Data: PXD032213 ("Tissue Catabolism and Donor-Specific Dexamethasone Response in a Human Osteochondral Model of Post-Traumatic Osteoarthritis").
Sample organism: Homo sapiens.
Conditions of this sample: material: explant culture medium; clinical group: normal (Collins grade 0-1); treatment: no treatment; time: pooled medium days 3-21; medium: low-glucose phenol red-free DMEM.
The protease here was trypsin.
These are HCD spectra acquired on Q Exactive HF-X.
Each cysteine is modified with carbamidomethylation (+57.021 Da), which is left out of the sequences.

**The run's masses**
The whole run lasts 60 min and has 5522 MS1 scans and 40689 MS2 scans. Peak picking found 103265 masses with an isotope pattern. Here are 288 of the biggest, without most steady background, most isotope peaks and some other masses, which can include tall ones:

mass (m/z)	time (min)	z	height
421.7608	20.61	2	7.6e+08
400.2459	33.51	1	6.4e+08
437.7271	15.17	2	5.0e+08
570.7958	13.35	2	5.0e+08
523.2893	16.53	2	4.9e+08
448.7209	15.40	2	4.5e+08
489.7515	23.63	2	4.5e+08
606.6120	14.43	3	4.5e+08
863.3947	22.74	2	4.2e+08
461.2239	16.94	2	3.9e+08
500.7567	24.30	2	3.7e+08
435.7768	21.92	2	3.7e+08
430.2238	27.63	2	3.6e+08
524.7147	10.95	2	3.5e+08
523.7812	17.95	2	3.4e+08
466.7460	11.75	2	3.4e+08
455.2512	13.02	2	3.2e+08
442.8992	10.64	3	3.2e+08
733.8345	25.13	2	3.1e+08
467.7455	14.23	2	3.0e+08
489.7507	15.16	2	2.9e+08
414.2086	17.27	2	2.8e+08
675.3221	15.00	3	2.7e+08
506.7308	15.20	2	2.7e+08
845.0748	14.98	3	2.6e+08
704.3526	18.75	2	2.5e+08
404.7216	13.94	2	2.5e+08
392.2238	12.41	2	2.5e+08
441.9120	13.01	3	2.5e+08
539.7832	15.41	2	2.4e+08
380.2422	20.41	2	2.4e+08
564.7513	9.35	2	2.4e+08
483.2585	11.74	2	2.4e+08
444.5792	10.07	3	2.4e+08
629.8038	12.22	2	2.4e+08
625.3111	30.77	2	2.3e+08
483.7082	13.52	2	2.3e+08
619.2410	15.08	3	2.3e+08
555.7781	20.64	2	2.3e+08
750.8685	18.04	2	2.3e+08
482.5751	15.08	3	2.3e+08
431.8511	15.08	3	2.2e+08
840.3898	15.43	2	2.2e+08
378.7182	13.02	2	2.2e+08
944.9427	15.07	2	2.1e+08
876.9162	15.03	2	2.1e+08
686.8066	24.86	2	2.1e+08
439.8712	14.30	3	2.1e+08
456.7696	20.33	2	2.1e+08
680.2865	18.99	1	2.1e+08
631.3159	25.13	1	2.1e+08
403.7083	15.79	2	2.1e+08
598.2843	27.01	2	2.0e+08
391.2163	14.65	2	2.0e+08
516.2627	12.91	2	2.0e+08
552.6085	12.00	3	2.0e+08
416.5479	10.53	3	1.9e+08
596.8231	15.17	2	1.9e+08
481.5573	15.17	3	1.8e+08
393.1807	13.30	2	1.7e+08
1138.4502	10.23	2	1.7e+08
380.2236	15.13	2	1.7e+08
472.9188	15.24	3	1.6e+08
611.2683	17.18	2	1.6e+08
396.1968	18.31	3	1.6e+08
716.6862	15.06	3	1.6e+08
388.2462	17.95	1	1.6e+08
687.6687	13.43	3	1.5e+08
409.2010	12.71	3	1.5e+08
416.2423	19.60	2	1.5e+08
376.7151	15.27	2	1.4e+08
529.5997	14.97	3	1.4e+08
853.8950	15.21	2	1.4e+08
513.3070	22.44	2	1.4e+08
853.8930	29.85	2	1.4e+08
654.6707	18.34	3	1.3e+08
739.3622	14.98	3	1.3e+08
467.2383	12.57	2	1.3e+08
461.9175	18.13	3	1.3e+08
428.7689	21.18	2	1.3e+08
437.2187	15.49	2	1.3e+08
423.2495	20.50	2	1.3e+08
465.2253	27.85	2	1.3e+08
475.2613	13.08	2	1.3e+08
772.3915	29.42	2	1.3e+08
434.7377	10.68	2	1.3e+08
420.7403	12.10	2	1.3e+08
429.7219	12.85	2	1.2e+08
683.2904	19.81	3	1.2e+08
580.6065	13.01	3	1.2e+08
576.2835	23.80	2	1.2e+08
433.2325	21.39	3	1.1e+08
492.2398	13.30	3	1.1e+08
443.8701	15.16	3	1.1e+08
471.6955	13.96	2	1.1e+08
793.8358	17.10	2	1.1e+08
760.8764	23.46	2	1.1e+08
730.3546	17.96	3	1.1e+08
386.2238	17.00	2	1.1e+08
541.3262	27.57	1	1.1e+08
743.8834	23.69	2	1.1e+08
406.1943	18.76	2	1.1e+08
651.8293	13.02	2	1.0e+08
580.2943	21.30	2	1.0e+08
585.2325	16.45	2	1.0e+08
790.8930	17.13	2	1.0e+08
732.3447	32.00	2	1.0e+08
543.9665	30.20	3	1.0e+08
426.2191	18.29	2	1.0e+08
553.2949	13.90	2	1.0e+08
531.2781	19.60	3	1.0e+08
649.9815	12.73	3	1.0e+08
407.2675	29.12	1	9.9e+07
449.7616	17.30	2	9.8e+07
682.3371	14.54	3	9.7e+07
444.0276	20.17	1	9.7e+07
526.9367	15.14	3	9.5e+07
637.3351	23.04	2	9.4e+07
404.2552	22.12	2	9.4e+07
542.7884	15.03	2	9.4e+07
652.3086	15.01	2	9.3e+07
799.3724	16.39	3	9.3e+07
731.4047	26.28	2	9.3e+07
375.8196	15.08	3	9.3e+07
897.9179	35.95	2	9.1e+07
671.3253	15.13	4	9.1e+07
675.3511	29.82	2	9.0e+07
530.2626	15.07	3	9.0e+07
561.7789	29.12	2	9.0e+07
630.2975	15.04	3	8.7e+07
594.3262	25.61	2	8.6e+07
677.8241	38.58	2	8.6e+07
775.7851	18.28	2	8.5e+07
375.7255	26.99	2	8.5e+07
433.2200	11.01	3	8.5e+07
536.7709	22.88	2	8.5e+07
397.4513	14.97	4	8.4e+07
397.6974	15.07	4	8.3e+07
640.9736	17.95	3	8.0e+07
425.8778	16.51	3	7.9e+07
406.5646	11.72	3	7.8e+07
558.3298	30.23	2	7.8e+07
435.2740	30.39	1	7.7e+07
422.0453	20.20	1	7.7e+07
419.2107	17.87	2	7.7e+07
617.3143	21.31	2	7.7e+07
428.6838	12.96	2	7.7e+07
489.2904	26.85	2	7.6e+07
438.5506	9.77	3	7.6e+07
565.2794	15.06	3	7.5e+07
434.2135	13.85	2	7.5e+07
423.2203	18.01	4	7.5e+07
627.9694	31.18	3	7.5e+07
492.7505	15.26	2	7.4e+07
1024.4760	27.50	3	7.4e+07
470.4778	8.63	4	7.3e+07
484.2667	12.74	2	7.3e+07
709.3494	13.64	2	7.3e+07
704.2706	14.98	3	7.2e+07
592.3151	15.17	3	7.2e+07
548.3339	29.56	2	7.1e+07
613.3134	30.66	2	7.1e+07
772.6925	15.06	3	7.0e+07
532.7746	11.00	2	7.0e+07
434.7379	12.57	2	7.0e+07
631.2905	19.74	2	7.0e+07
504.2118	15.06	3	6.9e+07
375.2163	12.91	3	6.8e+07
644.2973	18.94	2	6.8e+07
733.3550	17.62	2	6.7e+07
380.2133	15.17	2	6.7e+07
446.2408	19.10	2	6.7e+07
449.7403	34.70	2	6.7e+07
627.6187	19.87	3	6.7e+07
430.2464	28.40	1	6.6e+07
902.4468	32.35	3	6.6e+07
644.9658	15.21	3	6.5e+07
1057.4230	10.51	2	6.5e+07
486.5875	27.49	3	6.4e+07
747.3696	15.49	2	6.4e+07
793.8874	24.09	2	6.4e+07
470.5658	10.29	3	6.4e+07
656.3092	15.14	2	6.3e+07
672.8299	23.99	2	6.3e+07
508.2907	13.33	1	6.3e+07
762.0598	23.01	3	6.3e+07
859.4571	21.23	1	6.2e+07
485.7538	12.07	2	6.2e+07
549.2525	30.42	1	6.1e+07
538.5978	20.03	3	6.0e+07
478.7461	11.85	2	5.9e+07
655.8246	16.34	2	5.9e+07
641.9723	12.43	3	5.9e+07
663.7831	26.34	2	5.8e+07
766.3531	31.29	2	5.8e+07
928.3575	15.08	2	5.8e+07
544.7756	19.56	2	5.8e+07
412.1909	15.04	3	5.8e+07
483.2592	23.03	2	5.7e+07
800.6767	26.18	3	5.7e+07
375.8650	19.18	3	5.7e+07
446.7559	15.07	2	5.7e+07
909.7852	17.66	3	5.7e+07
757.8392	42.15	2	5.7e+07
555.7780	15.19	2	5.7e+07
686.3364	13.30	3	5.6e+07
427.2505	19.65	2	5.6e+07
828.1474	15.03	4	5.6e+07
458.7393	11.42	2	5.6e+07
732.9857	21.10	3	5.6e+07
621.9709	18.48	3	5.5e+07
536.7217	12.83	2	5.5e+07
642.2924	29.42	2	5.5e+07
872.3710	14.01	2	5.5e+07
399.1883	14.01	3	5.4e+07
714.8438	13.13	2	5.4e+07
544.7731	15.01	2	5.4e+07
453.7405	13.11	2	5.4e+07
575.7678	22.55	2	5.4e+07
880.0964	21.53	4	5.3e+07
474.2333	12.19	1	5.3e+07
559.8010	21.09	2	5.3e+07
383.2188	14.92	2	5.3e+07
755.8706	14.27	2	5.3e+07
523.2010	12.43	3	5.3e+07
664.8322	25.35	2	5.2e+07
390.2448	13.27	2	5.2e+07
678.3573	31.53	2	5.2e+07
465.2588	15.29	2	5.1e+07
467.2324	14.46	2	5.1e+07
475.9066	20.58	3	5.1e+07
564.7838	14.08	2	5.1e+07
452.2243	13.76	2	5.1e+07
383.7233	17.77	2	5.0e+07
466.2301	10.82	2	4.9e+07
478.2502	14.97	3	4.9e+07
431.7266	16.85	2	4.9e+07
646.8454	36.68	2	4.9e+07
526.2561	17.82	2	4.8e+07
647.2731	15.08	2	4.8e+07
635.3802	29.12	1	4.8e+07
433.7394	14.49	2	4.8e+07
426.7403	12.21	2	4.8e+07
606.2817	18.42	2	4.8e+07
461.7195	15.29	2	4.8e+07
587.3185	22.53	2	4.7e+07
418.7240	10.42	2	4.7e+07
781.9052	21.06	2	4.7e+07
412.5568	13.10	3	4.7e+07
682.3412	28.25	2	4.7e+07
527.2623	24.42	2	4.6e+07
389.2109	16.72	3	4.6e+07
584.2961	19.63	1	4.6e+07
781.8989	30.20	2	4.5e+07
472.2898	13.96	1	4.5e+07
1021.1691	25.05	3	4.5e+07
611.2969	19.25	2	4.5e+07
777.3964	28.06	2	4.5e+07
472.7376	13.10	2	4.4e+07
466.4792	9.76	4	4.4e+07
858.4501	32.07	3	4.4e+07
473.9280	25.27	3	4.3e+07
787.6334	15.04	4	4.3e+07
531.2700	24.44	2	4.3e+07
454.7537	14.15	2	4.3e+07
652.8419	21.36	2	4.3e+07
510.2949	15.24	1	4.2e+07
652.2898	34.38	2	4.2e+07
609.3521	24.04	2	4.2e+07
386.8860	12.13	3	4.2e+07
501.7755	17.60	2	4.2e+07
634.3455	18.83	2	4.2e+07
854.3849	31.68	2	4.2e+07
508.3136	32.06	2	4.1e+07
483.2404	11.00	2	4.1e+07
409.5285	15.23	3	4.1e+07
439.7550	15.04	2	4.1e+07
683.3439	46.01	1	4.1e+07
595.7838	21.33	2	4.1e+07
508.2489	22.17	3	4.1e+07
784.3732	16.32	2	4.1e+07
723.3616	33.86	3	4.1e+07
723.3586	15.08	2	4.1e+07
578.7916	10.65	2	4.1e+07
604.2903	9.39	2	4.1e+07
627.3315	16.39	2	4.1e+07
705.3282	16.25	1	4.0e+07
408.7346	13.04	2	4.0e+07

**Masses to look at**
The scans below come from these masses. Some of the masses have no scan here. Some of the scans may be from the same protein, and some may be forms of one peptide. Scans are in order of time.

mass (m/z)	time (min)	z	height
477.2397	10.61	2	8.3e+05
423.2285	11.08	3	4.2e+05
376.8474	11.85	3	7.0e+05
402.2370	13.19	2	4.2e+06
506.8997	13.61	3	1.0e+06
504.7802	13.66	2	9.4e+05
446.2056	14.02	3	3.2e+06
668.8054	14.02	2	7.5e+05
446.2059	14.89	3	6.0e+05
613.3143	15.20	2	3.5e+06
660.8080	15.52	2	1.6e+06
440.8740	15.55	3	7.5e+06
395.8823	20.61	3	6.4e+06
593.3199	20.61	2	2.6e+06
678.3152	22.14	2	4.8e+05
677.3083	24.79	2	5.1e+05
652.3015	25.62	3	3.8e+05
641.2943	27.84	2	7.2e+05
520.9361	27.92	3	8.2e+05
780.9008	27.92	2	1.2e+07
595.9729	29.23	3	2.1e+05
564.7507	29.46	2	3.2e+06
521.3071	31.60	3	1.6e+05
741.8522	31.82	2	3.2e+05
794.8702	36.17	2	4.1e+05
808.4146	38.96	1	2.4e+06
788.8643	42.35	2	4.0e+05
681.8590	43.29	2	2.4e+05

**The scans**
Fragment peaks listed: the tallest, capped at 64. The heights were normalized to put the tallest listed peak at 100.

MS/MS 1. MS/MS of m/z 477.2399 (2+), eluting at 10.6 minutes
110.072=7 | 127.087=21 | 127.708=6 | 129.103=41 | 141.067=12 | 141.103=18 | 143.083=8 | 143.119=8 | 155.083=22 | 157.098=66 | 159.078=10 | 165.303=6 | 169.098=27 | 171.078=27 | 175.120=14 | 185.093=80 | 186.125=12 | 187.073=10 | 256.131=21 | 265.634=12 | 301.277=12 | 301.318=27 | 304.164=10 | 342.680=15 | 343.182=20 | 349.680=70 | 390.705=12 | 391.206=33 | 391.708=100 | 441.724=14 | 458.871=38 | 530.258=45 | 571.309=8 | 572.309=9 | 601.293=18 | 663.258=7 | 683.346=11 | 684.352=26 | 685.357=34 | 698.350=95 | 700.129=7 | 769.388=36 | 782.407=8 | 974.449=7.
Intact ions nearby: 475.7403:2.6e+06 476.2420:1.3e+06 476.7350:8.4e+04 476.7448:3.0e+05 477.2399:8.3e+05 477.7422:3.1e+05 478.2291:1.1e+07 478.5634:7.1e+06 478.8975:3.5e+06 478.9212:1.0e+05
Sequences that fit:
* AP(ox)APAPEER [0.90]
Fragment ions: y6 698.350, b2 185.093, y6++ 349.680, a2 157.098, y4 530.258, y7 769.388, internal AP 169.098, b3 256.131, y5 601.293, internal AP-CO 141.103, y8++ 441.724, y1 175.120, y4++ 265.634, y2 304.164

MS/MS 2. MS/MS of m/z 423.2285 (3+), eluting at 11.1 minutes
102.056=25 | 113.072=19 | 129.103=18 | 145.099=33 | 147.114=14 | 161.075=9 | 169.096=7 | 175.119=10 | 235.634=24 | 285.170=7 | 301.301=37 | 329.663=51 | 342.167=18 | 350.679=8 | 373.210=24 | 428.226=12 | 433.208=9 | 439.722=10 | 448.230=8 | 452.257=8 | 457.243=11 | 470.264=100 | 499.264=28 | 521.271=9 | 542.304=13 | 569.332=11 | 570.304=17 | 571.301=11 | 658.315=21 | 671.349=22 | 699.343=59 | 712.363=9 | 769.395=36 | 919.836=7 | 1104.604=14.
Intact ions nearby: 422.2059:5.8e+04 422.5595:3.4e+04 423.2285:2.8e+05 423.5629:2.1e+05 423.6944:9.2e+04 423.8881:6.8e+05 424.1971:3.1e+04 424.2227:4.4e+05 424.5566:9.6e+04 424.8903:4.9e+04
Sequences that fit:
* RP(ox)GTAAEVPPEK [0.70]
Fragment ions: y4 470.264, b7 699.343, b5 499.264, immonium E 102.056, y4++ 235.634, y3 373.210, a7 671.349, y1-H2O 129.103, b6 570.304, y1 147.114, a6 542.304, b4 428.226, y5 569.332, b9-NH3++ 439.722, b9++ 448.230, y4-H2O 452.257, y5++ 285.170

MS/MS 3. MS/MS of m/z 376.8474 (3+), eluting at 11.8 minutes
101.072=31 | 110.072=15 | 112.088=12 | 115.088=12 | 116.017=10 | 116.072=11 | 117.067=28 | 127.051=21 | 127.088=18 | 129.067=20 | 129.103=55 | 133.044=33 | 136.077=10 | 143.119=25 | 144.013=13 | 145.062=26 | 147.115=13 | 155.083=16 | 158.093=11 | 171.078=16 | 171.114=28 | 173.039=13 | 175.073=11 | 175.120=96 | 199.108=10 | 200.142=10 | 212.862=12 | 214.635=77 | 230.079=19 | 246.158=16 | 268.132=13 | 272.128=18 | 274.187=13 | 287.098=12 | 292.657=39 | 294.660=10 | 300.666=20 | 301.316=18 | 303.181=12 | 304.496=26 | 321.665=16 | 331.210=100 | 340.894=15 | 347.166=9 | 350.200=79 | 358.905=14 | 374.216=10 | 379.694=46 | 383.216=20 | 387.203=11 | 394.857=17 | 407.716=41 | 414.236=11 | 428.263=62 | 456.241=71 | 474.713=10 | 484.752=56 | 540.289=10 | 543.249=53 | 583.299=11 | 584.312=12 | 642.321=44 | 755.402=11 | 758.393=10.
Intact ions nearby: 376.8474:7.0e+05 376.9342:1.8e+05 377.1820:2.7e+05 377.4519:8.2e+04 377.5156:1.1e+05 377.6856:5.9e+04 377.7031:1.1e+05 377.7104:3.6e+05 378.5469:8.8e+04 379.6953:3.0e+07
Sequences that fit:
* SGDNLVCHAR [0.99]
Fragment ions: y1 175.120, y4 543.249, y5 642.321, immonium C(cam) 133.044, a2 117.067, b2 145.062, b2-H2O 127.051, y3 383.216, y4++ 272.128, y5++ 321.665, y2 246.158, immonium H 110.072, immonium R-NH3 112.088, internal GDN 287.098, y6 755.402, y1-NH3 158.093

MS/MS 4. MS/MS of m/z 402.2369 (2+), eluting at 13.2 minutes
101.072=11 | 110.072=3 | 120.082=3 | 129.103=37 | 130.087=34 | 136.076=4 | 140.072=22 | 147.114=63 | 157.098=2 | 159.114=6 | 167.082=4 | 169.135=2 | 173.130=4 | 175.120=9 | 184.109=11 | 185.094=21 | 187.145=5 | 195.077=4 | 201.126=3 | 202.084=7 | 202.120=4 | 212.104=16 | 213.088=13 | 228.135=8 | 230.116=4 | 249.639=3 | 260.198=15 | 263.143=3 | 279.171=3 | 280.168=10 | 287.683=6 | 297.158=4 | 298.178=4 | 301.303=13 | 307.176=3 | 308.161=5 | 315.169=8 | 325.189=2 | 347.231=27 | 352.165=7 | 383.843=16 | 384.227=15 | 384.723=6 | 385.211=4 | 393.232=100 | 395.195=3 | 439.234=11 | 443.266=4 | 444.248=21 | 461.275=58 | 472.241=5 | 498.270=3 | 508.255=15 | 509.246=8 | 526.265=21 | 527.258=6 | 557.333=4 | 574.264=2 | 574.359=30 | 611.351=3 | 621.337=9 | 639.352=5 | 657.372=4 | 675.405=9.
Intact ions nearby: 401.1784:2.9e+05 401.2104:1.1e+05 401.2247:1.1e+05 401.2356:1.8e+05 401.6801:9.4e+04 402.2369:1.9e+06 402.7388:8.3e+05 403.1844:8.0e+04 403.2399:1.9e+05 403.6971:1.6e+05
Sequences that fit:
* QTINSLK [0.99]
Fragment ions: precursor-H2O++ 393.232, y1 147.114, y4 461.275, y1-H2O 129.103, y1-NH3 130.087, y5 574.359, y3 347.231, y4-NH3 444.248, b5-H2O 526.265, b2-H2O 212.104, y2 260.198, b2-NH3 213.088, a1 101.072, b4-H2O 439.234, y6 675.405, internal INS 315.169, internal IN 228.135, internal NS 202.084, y5++ 287.683, b6-H2O 639.352, b2 230.116, y4-H2O 443.266, internal INS-H2O 297.158, y5-NH3 557.333, internal SL-CO 173.130, a2 202.120, y5-NH3++ 279.171, internal SL 201.126, b3-H2O 325.189

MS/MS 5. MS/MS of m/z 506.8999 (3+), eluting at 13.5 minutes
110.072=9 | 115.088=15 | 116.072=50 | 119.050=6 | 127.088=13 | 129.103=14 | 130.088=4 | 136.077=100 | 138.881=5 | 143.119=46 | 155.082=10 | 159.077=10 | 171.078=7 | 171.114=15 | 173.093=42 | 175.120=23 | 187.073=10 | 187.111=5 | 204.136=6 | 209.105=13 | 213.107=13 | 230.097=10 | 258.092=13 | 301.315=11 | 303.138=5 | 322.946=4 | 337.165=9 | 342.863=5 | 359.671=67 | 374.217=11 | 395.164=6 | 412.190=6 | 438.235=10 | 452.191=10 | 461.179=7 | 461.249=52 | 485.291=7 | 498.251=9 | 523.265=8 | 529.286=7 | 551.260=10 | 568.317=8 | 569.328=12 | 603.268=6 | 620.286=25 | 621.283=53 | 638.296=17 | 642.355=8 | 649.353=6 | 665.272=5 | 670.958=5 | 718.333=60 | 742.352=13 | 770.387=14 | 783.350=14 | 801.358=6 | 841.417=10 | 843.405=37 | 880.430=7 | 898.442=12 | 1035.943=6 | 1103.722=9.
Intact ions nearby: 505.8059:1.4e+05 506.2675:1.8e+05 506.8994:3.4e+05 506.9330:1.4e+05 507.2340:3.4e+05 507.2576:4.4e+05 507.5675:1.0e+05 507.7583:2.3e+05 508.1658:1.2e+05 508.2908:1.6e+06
Sequences that fit:
* AHQDVSYPCSGAAR [0.99]
Fragment ions: immonium Y 136.077, y7++ 359.671, y7 718.333, y6 621.283, y5 461.249, b6-H2O 620.286, y1 175.120, b6 638.296, b7-H2O 783.350, internal PC 258.092, b2 209.105, y4 374.217, b4 452.191, internal PC-CO 230.097, b5 551.260, immonium H 110.072, b3 337.165, a5 523.265, b7 801.358, y6-H2O 603.268

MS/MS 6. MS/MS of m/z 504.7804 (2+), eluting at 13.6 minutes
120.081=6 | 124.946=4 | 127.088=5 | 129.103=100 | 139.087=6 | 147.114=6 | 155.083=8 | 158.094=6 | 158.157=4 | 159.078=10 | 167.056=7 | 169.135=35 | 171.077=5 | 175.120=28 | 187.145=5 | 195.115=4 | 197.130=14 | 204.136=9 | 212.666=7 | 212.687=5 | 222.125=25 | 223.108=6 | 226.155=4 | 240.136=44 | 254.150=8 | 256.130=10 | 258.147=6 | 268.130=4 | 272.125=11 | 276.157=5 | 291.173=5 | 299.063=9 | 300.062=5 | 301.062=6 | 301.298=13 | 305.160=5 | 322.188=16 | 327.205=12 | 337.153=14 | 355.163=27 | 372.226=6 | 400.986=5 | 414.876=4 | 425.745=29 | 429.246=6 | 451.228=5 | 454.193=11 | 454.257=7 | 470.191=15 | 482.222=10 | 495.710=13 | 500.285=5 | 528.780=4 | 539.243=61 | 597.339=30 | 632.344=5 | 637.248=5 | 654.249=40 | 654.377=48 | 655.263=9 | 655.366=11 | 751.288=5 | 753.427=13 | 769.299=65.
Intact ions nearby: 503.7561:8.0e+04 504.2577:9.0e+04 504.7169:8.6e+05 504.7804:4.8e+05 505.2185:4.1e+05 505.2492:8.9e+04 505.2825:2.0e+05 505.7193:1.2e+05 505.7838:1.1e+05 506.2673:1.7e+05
Sequences that fit:
* TGPVGPAGPAGK [0.90]
Fragment ions: y1-H2O 129.103, y7 597.339, y10++ 425.745, y9 753.427, b2 159.078, b3 256.130, y2 204.136, y11++ 454.257, y4 372.226, y1 147.114, y5 429.246, y3-NH3 258.147, y6 500.285

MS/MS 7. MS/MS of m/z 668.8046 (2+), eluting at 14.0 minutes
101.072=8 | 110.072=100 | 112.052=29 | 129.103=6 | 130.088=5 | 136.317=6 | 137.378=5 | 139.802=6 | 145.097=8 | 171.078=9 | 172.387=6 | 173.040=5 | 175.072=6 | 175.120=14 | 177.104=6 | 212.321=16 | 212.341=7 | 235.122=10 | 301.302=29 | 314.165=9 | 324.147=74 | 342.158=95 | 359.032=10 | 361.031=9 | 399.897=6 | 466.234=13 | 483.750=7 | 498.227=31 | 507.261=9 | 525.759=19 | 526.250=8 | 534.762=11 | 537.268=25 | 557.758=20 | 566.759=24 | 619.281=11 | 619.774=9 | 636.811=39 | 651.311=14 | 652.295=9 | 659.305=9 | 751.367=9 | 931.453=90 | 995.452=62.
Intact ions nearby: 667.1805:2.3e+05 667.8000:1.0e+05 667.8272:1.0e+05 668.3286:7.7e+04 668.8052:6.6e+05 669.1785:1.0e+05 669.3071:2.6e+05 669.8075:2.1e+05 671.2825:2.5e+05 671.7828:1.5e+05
Sequences that fit:
* GFHPM(ox)VDSSTSR [0.99]
Fragment ions: immonium H 110.072, b3 342.158, y9-CH4SO 931.453, b3-H2O 324.147, y9 995.452, y9++ 498.227, y5 537.268, y10++ 566.759, y10-H2O++ 557.758, y1 175.120, y10-CH4SO++ 534.762, internal HP 235.122, y7 751.367, y6 652.295, a3 314.165, internal SS 175.072, a2 177.104

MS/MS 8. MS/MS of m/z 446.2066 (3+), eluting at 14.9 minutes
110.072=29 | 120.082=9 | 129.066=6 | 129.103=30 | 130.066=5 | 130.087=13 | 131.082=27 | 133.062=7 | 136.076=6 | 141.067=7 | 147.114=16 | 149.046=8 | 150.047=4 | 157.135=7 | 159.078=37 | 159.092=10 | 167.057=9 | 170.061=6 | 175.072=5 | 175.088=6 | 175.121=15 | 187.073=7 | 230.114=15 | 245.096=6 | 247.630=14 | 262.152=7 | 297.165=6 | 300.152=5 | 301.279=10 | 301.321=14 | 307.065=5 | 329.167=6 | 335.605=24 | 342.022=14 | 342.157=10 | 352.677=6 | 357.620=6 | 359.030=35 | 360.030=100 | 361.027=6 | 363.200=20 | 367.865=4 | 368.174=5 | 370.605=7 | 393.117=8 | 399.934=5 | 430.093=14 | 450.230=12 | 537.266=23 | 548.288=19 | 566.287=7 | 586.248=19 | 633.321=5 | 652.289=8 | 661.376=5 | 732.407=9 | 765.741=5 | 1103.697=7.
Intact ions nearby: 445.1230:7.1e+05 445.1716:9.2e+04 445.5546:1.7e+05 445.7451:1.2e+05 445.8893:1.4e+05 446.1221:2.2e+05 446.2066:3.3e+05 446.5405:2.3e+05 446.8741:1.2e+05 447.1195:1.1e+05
Same neutral mass as scan 7, in a different charge state. The peaks in common include that scan's b3, y1, y5 and y6.
Sequences that fit:
* GFHPM(ox)VDSSTSR [0.99]
Fragment ions: immonium H 110.072, y5 537.266, y3 363.200, b5 586.248, y1 175.121, y4 450.230, b3 342.157, immonium F 120.082, y6 652.289, y2 262.152

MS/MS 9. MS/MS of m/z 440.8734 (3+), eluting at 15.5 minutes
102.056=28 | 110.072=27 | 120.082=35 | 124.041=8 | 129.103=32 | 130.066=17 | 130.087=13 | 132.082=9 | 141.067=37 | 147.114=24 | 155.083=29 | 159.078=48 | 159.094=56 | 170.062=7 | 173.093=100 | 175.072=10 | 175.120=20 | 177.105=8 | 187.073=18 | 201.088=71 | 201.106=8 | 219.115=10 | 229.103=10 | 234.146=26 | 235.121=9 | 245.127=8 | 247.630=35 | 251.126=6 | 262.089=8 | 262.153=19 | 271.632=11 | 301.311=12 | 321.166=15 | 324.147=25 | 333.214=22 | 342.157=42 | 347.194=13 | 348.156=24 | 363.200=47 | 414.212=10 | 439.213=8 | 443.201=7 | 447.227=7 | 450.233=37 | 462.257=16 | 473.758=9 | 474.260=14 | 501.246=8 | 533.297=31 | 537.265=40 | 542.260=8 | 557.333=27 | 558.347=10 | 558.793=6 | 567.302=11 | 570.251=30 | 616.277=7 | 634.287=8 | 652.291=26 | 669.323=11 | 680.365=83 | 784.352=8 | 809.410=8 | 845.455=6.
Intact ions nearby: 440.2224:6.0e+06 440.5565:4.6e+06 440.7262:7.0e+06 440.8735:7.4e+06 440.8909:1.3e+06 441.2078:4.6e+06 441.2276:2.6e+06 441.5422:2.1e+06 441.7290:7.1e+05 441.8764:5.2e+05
Against scan 7, this peptide measures about 16.00 Da lighter. Shared peaks include scan 7's b3, y1, y5 and y6.
Sequences that fit:
* GFHPMVDSSTSR [0.99]
Fragment ions: y3 363.200, b3 342.157, y5 537.265, y4 450.233, immonium F 120.082, b5 570.251, immonium H 110.072, y6 652.291, b3-H2O 324.147, y1 175.120, y2 262.153, b6 669.323, a2 177.105, b7 784.352, a5 542.260, y2-NH3 245.127, b4 439.213, y6-H2O 634.287, internal PMVD 443.201

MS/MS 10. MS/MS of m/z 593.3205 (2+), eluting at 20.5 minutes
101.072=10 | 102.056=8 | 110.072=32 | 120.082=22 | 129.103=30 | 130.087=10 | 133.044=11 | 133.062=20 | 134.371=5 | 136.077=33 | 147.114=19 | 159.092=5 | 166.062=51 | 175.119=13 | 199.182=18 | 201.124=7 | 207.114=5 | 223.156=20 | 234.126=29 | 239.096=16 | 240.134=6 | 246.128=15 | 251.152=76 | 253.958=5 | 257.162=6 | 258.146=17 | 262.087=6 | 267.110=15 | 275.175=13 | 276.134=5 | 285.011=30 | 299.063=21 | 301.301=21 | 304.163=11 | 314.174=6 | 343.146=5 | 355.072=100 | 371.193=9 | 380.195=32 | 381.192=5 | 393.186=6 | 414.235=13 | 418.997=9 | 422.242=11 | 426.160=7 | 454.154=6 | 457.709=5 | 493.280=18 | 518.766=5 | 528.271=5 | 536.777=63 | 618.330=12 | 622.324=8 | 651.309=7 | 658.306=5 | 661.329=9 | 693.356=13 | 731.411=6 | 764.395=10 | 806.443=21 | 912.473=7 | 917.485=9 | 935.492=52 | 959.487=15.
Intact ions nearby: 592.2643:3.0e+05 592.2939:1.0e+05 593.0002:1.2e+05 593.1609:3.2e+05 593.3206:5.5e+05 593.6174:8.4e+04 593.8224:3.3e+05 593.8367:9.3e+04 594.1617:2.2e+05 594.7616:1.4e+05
Sequences that fit:
* IHELAEAFQK [0.99]
Fragment ions: b2 251.152, y9++ 536.777, y8 935.492, b3 380.195, immonium H 110.072, y1-H2O 129.103, immonium F 120.082, y7 806.443, a2 223.156, y1 147.114, b4 493.280, y2-NH3 258.146, internal HE 267.110, y2 275.175, b6 693.356, y3 422.242, y1-NH3 130.087, b7 764.395, immonium Q 101.072, y8-H2O 917.485, immonium E 102.056, y5 622.324, y2-H2O 257.162, internal ELA 314.174, internal FQ 276.134, y9-NH3++ 528.271

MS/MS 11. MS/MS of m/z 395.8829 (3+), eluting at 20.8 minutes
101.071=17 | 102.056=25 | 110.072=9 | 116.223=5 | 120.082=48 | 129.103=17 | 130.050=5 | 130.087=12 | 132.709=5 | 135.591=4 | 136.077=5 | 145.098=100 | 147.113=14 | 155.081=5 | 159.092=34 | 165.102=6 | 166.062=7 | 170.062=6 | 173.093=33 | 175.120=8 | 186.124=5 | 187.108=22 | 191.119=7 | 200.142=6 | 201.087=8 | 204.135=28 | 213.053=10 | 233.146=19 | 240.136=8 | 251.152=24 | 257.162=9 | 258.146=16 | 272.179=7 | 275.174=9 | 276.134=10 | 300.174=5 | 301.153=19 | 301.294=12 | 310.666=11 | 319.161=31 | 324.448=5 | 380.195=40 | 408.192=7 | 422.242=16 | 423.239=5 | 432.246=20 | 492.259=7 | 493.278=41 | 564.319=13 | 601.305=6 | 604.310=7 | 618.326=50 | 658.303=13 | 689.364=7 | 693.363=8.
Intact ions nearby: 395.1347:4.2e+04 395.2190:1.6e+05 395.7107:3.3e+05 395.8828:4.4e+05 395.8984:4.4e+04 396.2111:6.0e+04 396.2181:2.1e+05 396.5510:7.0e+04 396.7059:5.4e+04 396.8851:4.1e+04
The same neutral mass as scan 10, at another charge and at about the same time. The peaks in common include that scan's b2, b3, b4, b6, y1, y2 and y3.
Sequences that fit:
* IHELAEAFQK [0.99]
Fragment ions: immonium F 120.082, b4 493.278, b3 380.195, immonium E 102.056, b2 251.152, b2-H2O 233.146, y1-H2O 129.103, immonium Q 101.071, y3 422.242, y2-NH3 258.146, y1 147.113, b5 564.319, y1-NH3 130.087, immonium H 110.072, y2 275.174, y2-H2O 257.162, b6 693.363, y5-H2O 604.310

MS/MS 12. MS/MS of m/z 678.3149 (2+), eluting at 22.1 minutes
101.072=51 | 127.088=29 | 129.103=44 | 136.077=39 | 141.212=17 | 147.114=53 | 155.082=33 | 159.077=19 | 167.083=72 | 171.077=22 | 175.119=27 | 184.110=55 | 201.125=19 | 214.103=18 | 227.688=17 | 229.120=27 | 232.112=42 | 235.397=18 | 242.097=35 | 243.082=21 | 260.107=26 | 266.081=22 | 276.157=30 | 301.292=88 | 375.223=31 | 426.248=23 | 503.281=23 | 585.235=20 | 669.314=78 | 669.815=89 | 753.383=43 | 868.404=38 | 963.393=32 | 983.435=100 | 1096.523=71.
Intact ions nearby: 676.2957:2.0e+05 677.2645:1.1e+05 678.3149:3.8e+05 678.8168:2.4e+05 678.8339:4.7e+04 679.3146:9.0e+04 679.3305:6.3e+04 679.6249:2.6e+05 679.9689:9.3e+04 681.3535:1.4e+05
Sequences that fit:
* QMIDN(deam)SYQVEK [0.99]
Fragment ions: y8 983.435, precursor-H2O++ M+1 669.815, precursor-H2O++ 669.314, y9 1096.523, y1 147.114, a1 101.072, y1-H2O 129.103, y6 753.383, a2 232.112, immonium Y 136.077, y7 868.404, b2-H2O 242.097, b8-H2O 963.393, y3 375.223, y2 276.157, internal ID 229.120, b2 260.107, y4 503.281, b2-NH3 243.082, b5-H2O 585.235, internal ID-CO 201.125

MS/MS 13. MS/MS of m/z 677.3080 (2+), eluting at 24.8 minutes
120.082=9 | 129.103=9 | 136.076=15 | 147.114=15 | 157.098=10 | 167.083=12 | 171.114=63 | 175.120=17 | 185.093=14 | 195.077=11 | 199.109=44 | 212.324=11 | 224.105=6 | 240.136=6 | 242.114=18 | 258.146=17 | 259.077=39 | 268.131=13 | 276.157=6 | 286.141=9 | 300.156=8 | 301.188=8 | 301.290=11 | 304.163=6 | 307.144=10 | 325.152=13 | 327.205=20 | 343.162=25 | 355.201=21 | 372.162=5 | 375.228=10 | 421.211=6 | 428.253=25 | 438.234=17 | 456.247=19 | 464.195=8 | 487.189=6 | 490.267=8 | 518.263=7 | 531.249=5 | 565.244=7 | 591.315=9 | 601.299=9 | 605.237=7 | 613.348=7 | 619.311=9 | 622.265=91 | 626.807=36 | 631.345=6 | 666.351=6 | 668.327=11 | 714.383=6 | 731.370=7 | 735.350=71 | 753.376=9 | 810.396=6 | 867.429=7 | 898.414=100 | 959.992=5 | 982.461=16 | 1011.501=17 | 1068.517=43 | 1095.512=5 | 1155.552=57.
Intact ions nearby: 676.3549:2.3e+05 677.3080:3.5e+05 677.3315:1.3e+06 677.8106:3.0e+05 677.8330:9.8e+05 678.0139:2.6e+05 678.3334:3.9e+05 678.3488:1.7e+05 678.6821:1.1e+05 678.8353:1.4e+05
Against scan 12, this peptide measures about 2.01 Da lighter. Recurring here: that scan's y1, y2, y3 and y6.
Sequences that fit:
* (pyro)-QM(ox)IDNSYQVEK [0.90]
Fragment ions: b2 259.077, y2-H2O 258.146, y8 982.461, immonium Y 136.076, y1 147.114, b2-CH4SO 195.077, y3 375.228, y6 753.376, y1-H2O 129.103, y7 867.429, y2 276.157, y5 666.351, b4 487.189, b3 372.162
Probable co-eluting peptide: TPSGLYLGTCER, 2+, precursor 677.33. Ions: y1 175.120, b2 199.109, b3 286.141, y2 304.163, b4 343.162, b5 456.247, y3 464.195, y4 565.244, b6 619.311, y5 622.265, y6 735.350, y7 898.414, y8 1011.501, y9 1068.517, y10 1155.552

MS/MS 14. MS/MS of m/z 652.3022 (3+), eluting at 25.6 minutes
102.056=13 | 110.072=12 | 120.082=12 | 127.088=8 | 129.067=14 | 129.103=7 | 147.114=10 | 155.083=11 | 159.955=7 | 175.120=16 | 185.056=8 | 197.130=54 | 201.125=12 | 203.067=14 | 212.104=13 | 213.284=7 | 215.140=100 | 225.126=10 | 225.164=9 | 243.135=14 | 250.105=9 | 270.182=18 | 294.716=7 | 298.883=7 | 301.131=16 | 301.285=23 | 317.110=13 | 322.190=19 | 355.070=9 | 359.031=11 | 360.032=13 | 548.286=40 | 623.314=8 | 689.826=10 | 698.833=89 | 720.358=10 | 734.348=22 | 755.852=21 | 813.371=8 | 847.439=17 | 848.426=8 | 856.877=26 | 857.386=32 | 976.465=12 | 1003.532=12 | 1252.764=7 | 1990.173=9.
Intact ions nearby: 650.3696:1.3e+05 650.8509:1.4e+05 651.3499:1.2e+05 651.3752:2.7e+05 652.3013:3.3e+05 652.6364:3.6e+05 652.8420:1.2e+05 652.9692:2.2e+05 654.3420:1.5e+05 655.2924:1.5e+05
Sequences that fit:
* EISDNPGEHELGEPEFR [0.99]
Fragment ions: a2 215.140, y12++ 698.833, y4 548.286, y15++ M+1 857.386, y15++ 856.877, y6 734.348, y13++ 755.852, y2 322.190, y7 847.439, y1 175.120, b2 243.135, internal SD 203.067, a1 102.056, internal SDN 317.110, internal NP 212.104, internal IS 201.125, immonium F 120.082, y8 976.465, immonium H 110.072, internal PG 155.083, y12-H2O++ 689.826, b2-H2O 225.126, internal PG-CO 127.088, internal SD-H2O 185.056, y14++ 813.371

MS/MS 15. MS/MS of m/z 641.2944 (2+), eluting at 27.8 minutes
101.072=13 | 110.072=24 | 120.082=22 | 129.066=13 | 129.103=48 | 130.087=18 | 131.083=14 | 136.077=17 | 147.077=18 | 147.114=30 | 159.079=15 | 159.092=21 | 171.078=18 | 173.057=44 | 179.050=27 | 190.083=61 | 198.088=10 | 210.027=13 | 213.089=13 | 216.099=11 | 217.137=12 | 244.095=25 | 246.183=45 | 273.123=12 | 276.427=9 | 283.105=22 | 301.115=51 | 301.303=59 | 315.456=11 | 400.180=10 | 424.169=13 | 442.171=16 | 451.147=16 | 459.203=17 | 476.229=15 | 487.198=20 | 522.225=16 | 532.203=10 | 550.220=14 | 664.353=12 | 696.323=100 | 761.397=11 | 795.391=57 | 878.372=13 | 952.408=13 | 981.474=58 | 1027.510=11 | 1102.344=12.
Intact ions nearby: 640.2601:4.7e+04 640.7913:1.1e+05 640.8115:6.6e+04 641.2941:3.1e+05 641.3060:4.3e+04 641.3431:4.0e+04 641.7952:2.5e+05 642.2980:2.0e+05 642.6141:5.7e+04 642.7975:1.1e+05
Sequences that fit:
* GN(deam)QWVGYDDVK [0.98]
Fragment ions: y6 696.323, y8 981.474, y7 795.391, b3 301.115, y1-H2O 129.103, y2 246.183, b2 173.057, y1 147.114, internal N(deam)Q 244.095, b3-H2O 283.105, immonium W 159.092, b4 487.198, y1-NH3 130.087, immonium Y 136.077, a4 459.203, internal GYDD 451.147, immonium Q 101.072, a3 273.123, internal N(deam)Q-CO 216.099

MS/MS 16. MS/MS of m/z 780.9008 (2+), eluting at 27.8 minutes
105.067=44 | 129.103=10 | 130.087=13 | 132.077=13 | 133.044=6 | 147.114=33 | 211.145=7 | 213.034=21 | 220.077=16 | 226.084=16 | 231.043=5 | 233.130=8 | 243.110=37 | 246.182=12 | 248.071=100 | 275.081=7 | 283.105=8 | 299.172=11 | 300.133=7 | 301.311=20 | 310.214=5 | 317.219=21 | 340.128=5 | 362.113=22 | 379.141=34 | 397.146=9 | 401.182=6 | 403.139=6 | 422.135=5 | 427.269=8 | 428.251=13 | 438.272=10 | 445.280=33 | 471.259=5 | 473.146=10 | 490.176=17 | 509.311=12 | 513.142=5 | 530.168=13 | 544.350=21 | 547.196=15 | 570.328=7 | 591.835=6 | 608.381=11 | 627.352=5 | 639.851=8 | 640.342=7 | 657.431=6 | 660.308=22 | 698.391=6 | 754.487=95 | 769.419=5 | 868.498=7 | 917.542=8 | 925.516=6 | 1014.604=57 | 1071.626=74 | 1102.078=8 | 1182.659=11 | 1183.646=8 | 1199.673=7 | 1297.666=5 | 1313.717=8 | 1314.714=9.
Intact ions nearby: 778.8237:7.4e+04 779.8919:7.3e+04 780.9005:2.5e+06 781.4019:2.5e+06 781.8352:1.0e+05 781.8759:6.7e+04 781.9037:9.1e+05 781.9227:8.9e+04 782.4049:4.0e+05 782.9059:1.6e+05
Sequences that fit:
* SCNQGPYPLVQAVK [0.99]
Fragment ions: b2 248.071, y7 754.487, y10 1071.626, y9 1014.604, internal NQ 243.110, y1 147.114, y4 445.280, b3 362.113, y5 544.350, y3 317.219, b4 490.176, a2 220.077, b5 547.196, y1-NH3 130.087, b5-NH3 530.168, y4-NH3 428.251, y2 246.182, internal PLVQA 509.311, internal PLVQAV 608.381, y11-NH3 1182.659, internal VQA 299.172, internal PLVQ 438.272, b4-NH3 473.146, y1-H2O 129.103, y12 M+1 1314.714, y12 1313.717, y8 917.542, y4-H2O 427.269, internal CN 275.081, internal PL 211.145, internal NQG 300.133, internal PYPLV 570.328, y11 1199.673, immonium C(cam) 133.044, y6 657.431, y11-NH3++ 591.835, internal CNQ 403.139, internal PYPLVQ 698.391, internal PLV 310.214, internal PYPL 471.259

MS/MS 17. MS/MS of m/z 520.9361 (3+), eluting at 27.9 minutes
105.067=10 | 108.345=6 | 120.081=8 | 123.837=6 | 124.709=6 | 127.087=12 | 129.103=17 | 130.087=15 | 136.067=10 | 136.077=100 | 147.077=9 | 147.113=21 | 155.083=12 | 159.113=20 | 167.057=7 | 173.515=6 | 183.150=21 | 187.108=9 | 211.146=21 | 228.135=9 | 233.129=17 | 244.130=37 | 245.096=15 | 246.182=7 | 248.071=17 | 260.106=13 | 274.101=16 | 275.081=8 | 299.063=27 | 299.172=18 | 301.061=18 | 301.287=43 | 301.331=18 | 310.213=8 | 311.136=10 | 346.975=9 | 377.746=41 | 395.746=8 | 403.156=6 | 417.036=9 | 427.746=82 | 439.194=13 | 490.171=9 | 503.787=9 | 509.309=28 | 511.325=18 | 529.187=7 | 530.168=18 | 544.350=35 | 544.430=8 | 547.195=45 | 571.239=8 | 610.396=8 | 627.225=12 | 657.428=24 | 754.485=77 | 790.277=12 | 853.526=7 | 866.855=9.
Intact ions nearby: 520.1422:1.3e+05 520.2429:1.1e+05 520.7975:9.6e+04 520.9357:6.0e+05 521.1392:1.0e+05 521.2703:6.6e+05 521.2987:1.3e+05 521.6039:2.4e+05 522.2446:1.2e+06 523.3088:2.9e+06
The same neutral mass as scan 16, at another charge and at about the same time. Shared peaks include that scan's b2, b4, b5, y1, y2, y5, y6 and y7.
Sequences that fit:
* SCNQGPYPLVQAVK [0.99]
Fragment ions: immonium Y 136.077, y7 754.485, b5 547.195, y7++ 377.746, y5 544.350, internal PLVQA 509.309, y6 657.428, internal PL 211.146, internal PL-CO 183.150, y1 147.113, y3++ 159.113, internal VQA 299.172, b5-NH3 530.168, b2 248.071, y1-H2O 129.103, y1-NH3 130.087, internal GP 155.083, internal GP-CO 127.087, b6-NH3 627.225, b4 490.171, internal VQ 228.135, internal CN 275.081, internal PLV 310.213, b5-H2O 529.187, y2 246.182

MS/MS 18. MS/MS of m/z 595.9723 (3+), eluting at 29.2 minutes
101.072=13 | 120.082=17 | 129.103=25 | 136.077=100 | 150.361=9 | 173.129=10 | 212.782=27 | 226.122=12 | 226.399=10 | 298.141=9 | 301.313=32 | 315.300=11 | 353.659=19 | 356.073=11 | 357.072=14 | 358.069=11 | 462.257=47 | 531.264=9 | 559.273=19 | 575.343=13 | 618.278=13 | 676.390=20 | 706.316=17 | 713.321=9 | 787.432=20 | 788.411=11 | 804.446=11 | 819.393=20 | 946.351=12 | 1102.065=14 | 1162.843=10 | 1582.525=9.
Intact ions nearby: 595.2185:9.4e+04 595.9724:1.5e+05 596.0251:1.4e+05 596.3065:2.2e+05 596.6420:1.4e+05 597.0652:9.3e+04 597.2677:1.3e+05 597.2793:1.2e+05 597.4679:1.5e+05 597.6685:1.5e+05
Sequences that fit:
* DKSEVM(ox)LYQTIN(deam)SLK [0.95]
Fragment ions: immonium Y 136.077, y4 462.257, y1-H2O 129.103, b7 819.393, y6 676.390, y7-NH3 787.432, b5 559.273, b6++ 353.659, b6 706.316, immonium Q 101.072, y5 575.343, b2-H2O 226.122, y7 804.446

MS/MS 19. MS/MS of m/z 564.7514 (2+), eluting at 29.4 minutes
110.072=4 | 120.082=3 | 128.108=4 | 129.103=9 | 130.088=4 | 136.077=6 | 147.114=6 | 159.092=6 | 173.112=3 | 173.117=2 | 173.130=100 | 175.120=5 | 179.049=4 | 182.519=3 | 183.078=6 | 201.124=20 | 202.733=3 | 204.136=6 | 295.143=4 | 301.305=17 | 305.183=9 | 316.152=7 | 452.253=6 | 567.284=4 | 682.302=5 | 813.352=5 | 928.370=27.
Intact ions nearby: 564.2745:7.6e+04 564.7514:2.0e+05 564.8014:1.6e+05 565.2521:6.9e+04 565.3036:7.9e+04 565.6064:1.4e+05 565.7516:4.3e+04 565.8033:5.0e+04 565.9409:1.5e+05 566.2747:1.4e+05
Sequences that fit:
* SIDMDDFTGK [0.99]
Fragment ions: a2 173.130, y8 928.370, b2 201.124, y3 305.183, y1-H2O 129.103, b3 316.152, y1 147.114, y2 204.136, y4 452.253, y7 813.352, y6 682.302, y1-NH3 130.088, y5 567.284, immonium F 120.082

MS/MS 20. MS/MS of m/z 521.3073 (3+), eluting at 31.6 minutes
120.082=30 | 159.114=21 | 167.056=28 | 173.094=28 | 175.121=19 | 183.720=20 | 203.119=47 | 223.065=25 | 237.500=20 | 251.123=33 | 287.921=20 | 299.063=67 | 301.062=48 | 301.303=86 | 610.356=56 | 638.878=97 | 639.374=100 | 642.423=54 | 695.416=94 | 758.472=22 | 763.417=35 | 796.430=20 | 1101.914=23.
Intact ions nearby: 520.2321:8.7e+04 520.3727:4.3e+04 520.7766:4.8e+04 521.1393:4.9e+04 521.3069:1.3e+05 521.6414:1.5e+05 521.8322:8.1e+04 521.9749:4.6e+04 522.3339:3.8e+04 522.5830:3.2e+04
Sequences that fit:
* ATLGPAVRPLPWQR [0.80]
Fragment ions: y11++ M+1 639.374, y11++ 638.878, y12++ 695.416, b7 610.356, b2 173.094, y1 175.121

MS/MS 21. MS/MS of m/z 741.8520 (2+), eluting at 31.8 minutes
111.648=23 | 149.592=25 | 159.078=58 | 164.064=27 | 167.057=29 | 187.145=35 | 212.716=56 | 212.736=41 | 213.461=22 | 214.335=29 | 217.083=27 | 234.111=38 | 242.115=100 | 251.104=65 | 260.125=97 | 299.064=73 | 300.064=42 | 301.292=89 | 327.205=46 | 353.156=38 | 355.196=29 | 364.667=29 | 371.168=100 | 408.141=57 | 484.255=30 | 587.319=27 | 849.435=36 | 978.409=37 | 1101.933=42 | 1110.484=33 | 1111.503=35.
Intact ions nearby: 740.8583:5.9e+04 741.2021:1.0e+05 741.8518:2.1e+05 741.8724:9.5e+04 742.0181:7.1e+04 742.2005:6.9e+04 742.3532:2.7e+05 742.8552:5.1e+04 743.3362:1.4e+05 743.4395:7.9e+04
Sequences that fit:
* TGTINDFSYLHTN [0.99]
Fragment ions: y3 371.168, b3-H2O 242.115, b3 260.125, b2 159.078, y3-H2O 353.156, y2 234.111, y9 1110.484, y4 484.255, b4-H2O 355.196, y2-NH3 217.083

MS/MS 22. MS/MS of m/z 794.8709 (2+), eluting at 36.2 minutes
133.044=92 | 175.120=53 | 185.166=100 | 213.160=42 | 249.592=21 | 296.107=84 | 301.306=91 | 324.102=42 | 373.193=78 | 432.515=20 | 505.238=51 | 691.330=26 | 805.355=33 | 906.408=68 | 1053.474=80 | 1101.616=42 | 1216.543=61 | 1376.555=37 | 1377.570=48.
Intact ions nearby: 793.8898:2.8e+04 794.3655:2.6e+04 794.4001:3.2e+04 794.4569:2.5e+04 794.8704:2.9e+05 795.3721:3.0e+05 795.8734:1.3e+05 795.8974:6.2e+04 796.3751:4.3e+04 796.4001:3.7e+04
Sequences that fit:
* LVCYFTNWSQDR [0.99]
Fragment ions: a2 185.166, immonium C(cam) 133.044, internal CY-CO 296.107, y8 1053.474, b3 373.193, y7 906.408, y9 1216.543, y1 175.120, y4 505.238, y10 M+1 1377.570, internal CY 324.102, b2 213.160, y10 1376.555, y6 805.355

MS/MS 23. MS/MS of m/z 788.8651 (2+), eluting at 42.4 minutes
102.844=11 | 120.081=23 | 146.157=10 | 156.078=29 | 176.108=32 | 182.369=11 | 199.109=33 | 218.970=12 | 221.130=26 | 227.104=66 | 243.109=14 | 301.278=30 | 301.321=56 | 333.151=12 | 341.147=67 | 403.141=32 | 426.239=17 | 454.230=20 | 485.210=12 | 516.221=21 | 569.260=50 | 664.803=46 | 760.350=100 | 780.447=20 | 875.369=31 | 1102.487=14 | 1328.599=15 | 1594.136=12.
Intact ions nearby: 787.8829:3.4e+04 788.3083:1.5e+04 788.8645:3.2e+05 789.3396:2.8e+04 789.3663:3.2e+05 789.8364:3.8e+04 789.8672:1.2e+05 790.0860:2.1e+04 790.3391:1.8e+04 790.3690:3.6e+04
Sequences that fit:
* FTPENIDPFLCSH [0.99]
Fragment ions: y6 760.350, internal PEN 341.147, internal PE 227.104, internal PENID 569.260, y11++ 664.803, internal TP 199.109, y3 403.141, y7 875.369, y1 156.078, a2 221.130, immonium F 120.081, y4 516.221, internal PENI 454.230, y11 1328.599, y2 243.109

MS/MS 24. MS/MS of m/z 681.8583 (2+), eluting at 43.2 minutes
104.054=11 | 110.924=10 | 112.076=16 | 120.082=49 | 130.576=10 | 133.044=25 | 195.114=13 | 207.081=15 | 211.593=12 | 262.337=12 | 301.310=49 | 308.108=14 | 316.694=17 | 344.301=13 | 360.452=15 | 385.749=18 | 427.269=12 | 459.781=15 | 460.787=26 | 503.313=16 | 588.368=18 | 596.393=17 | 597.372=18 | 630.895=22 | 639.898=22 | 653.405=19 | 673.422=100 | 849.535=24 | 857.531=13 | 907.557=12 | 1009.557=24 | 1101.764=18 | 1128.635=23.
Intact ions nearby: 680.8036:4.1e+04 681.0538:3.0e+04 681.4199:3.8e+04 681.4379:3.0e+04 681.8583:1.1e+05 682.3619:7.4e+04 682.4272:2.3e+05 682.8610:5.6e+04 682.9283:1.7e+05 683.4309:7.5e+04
Sequences that fit:
* RGGVLLGPVCFMG [0.90]
Fragment ions: immonium F 120.082, immonium C(cam) 133.044, b9 849.535, b10 1009.557, b7 653.405, b6 596.393, y2 207.081, immonium M 104.054

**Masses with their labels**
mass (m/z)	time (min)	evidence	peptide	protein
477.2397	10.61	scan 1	AP(ox)APAPEER	AEBP1
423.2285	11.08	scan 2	RP(ox)GTAAEVPPEK (uncertain)	AEBP1, if the peptide is right
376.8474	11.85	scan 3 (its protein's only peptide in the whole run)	SGDNLVCHAR	CRLF1 (rests on one peptide)
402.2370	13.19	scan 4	QTINSLK	CHI3L2
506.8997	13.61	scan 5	AHQDVSYPCSGAAR	COL11A2
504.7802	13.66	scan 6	TGPVGPAGPAGK	COL11A2
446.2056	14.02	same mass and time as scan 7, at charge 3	GFHPM(ox)VDSSTSR	CHI3L2
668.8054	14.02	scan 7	GFHPM(ox)VDSSTSR	CHI3L2
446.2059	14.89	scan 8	GFHPM(ox)VDSSTSR	CHI3L2
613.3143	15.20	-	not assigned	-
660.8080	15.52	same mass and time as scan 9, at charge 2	GFHPMVDSSTSR	CHI3L2
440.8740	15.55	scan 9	GFHPMVDSSTSR	CHI3L2
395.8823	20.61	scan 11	IHELAEAFQK	CHI3L2
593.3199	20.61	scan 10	IHELAEAFQK	CHI3L2
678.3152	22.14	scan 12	QMIDN(deam)SYQVEK	CHI3L2
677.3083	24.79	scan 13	(pyro)-QM(ox)IDNSYQVEK	CHI3L2
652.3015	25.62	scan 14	EISDNPGEHELGEPEFR	AEBP1
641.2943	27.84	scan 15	GN(deam)QWVGYDDVK	CHI3L2
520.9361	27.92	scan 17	SCNQGPYPLVQAVK	CHI3L2
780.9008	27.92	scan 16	SCNQGPYPLVQAVK	CHI3L2
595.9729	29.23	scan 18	DKSEVM(ox)LYQTIN(deam)SLK	CHI3L2
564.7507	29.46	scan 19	SIDMDDFTGK	CHI3L2
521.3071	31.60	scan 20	ATLGPAVRPLPWQR (uncertain)	CFD, if the peptide is right
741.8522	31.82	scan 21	TGTINDFSYLHTN	AEBP1
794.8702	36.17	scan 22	LVCYFTNWSQDR	CHI3L2
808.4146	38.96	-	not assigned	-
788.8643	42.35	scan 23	FTPENIDPFLCSH	CHI3L2
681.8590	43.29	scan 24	RGGVLLGPVCFMG	COL11A2

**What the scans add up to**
- Scans 1, 14 and 21: 3 peptides of Adipocyte enhancer-binding protein 1 (AEBP1, Q8IUX7). These scans cover residues 278-286, 603-619 and 855-867 of its 1158 residues. Scan 2 may belong here too.
- Scans 4, 7, 8, 9, 10, 11, 12, 13, 15, 16, 17, 18, 19, 22 and 23: 10 peptides of Chitinase-3-like protein 2 (CHI3L2, Q15782). These scans cover residues 29-40, 46-58, 75-89, 110-121, 159-168, 189-199, 330-340 and 361-384 of its 390 residues.
- Scans 5, 6 and 24: 3 peptides of Collagen alpha-2(XI) chain (COL11A2, P13942). These scans cover residues 1350-1361, 1647-1660 and 1724-1736 of its 1736 residues.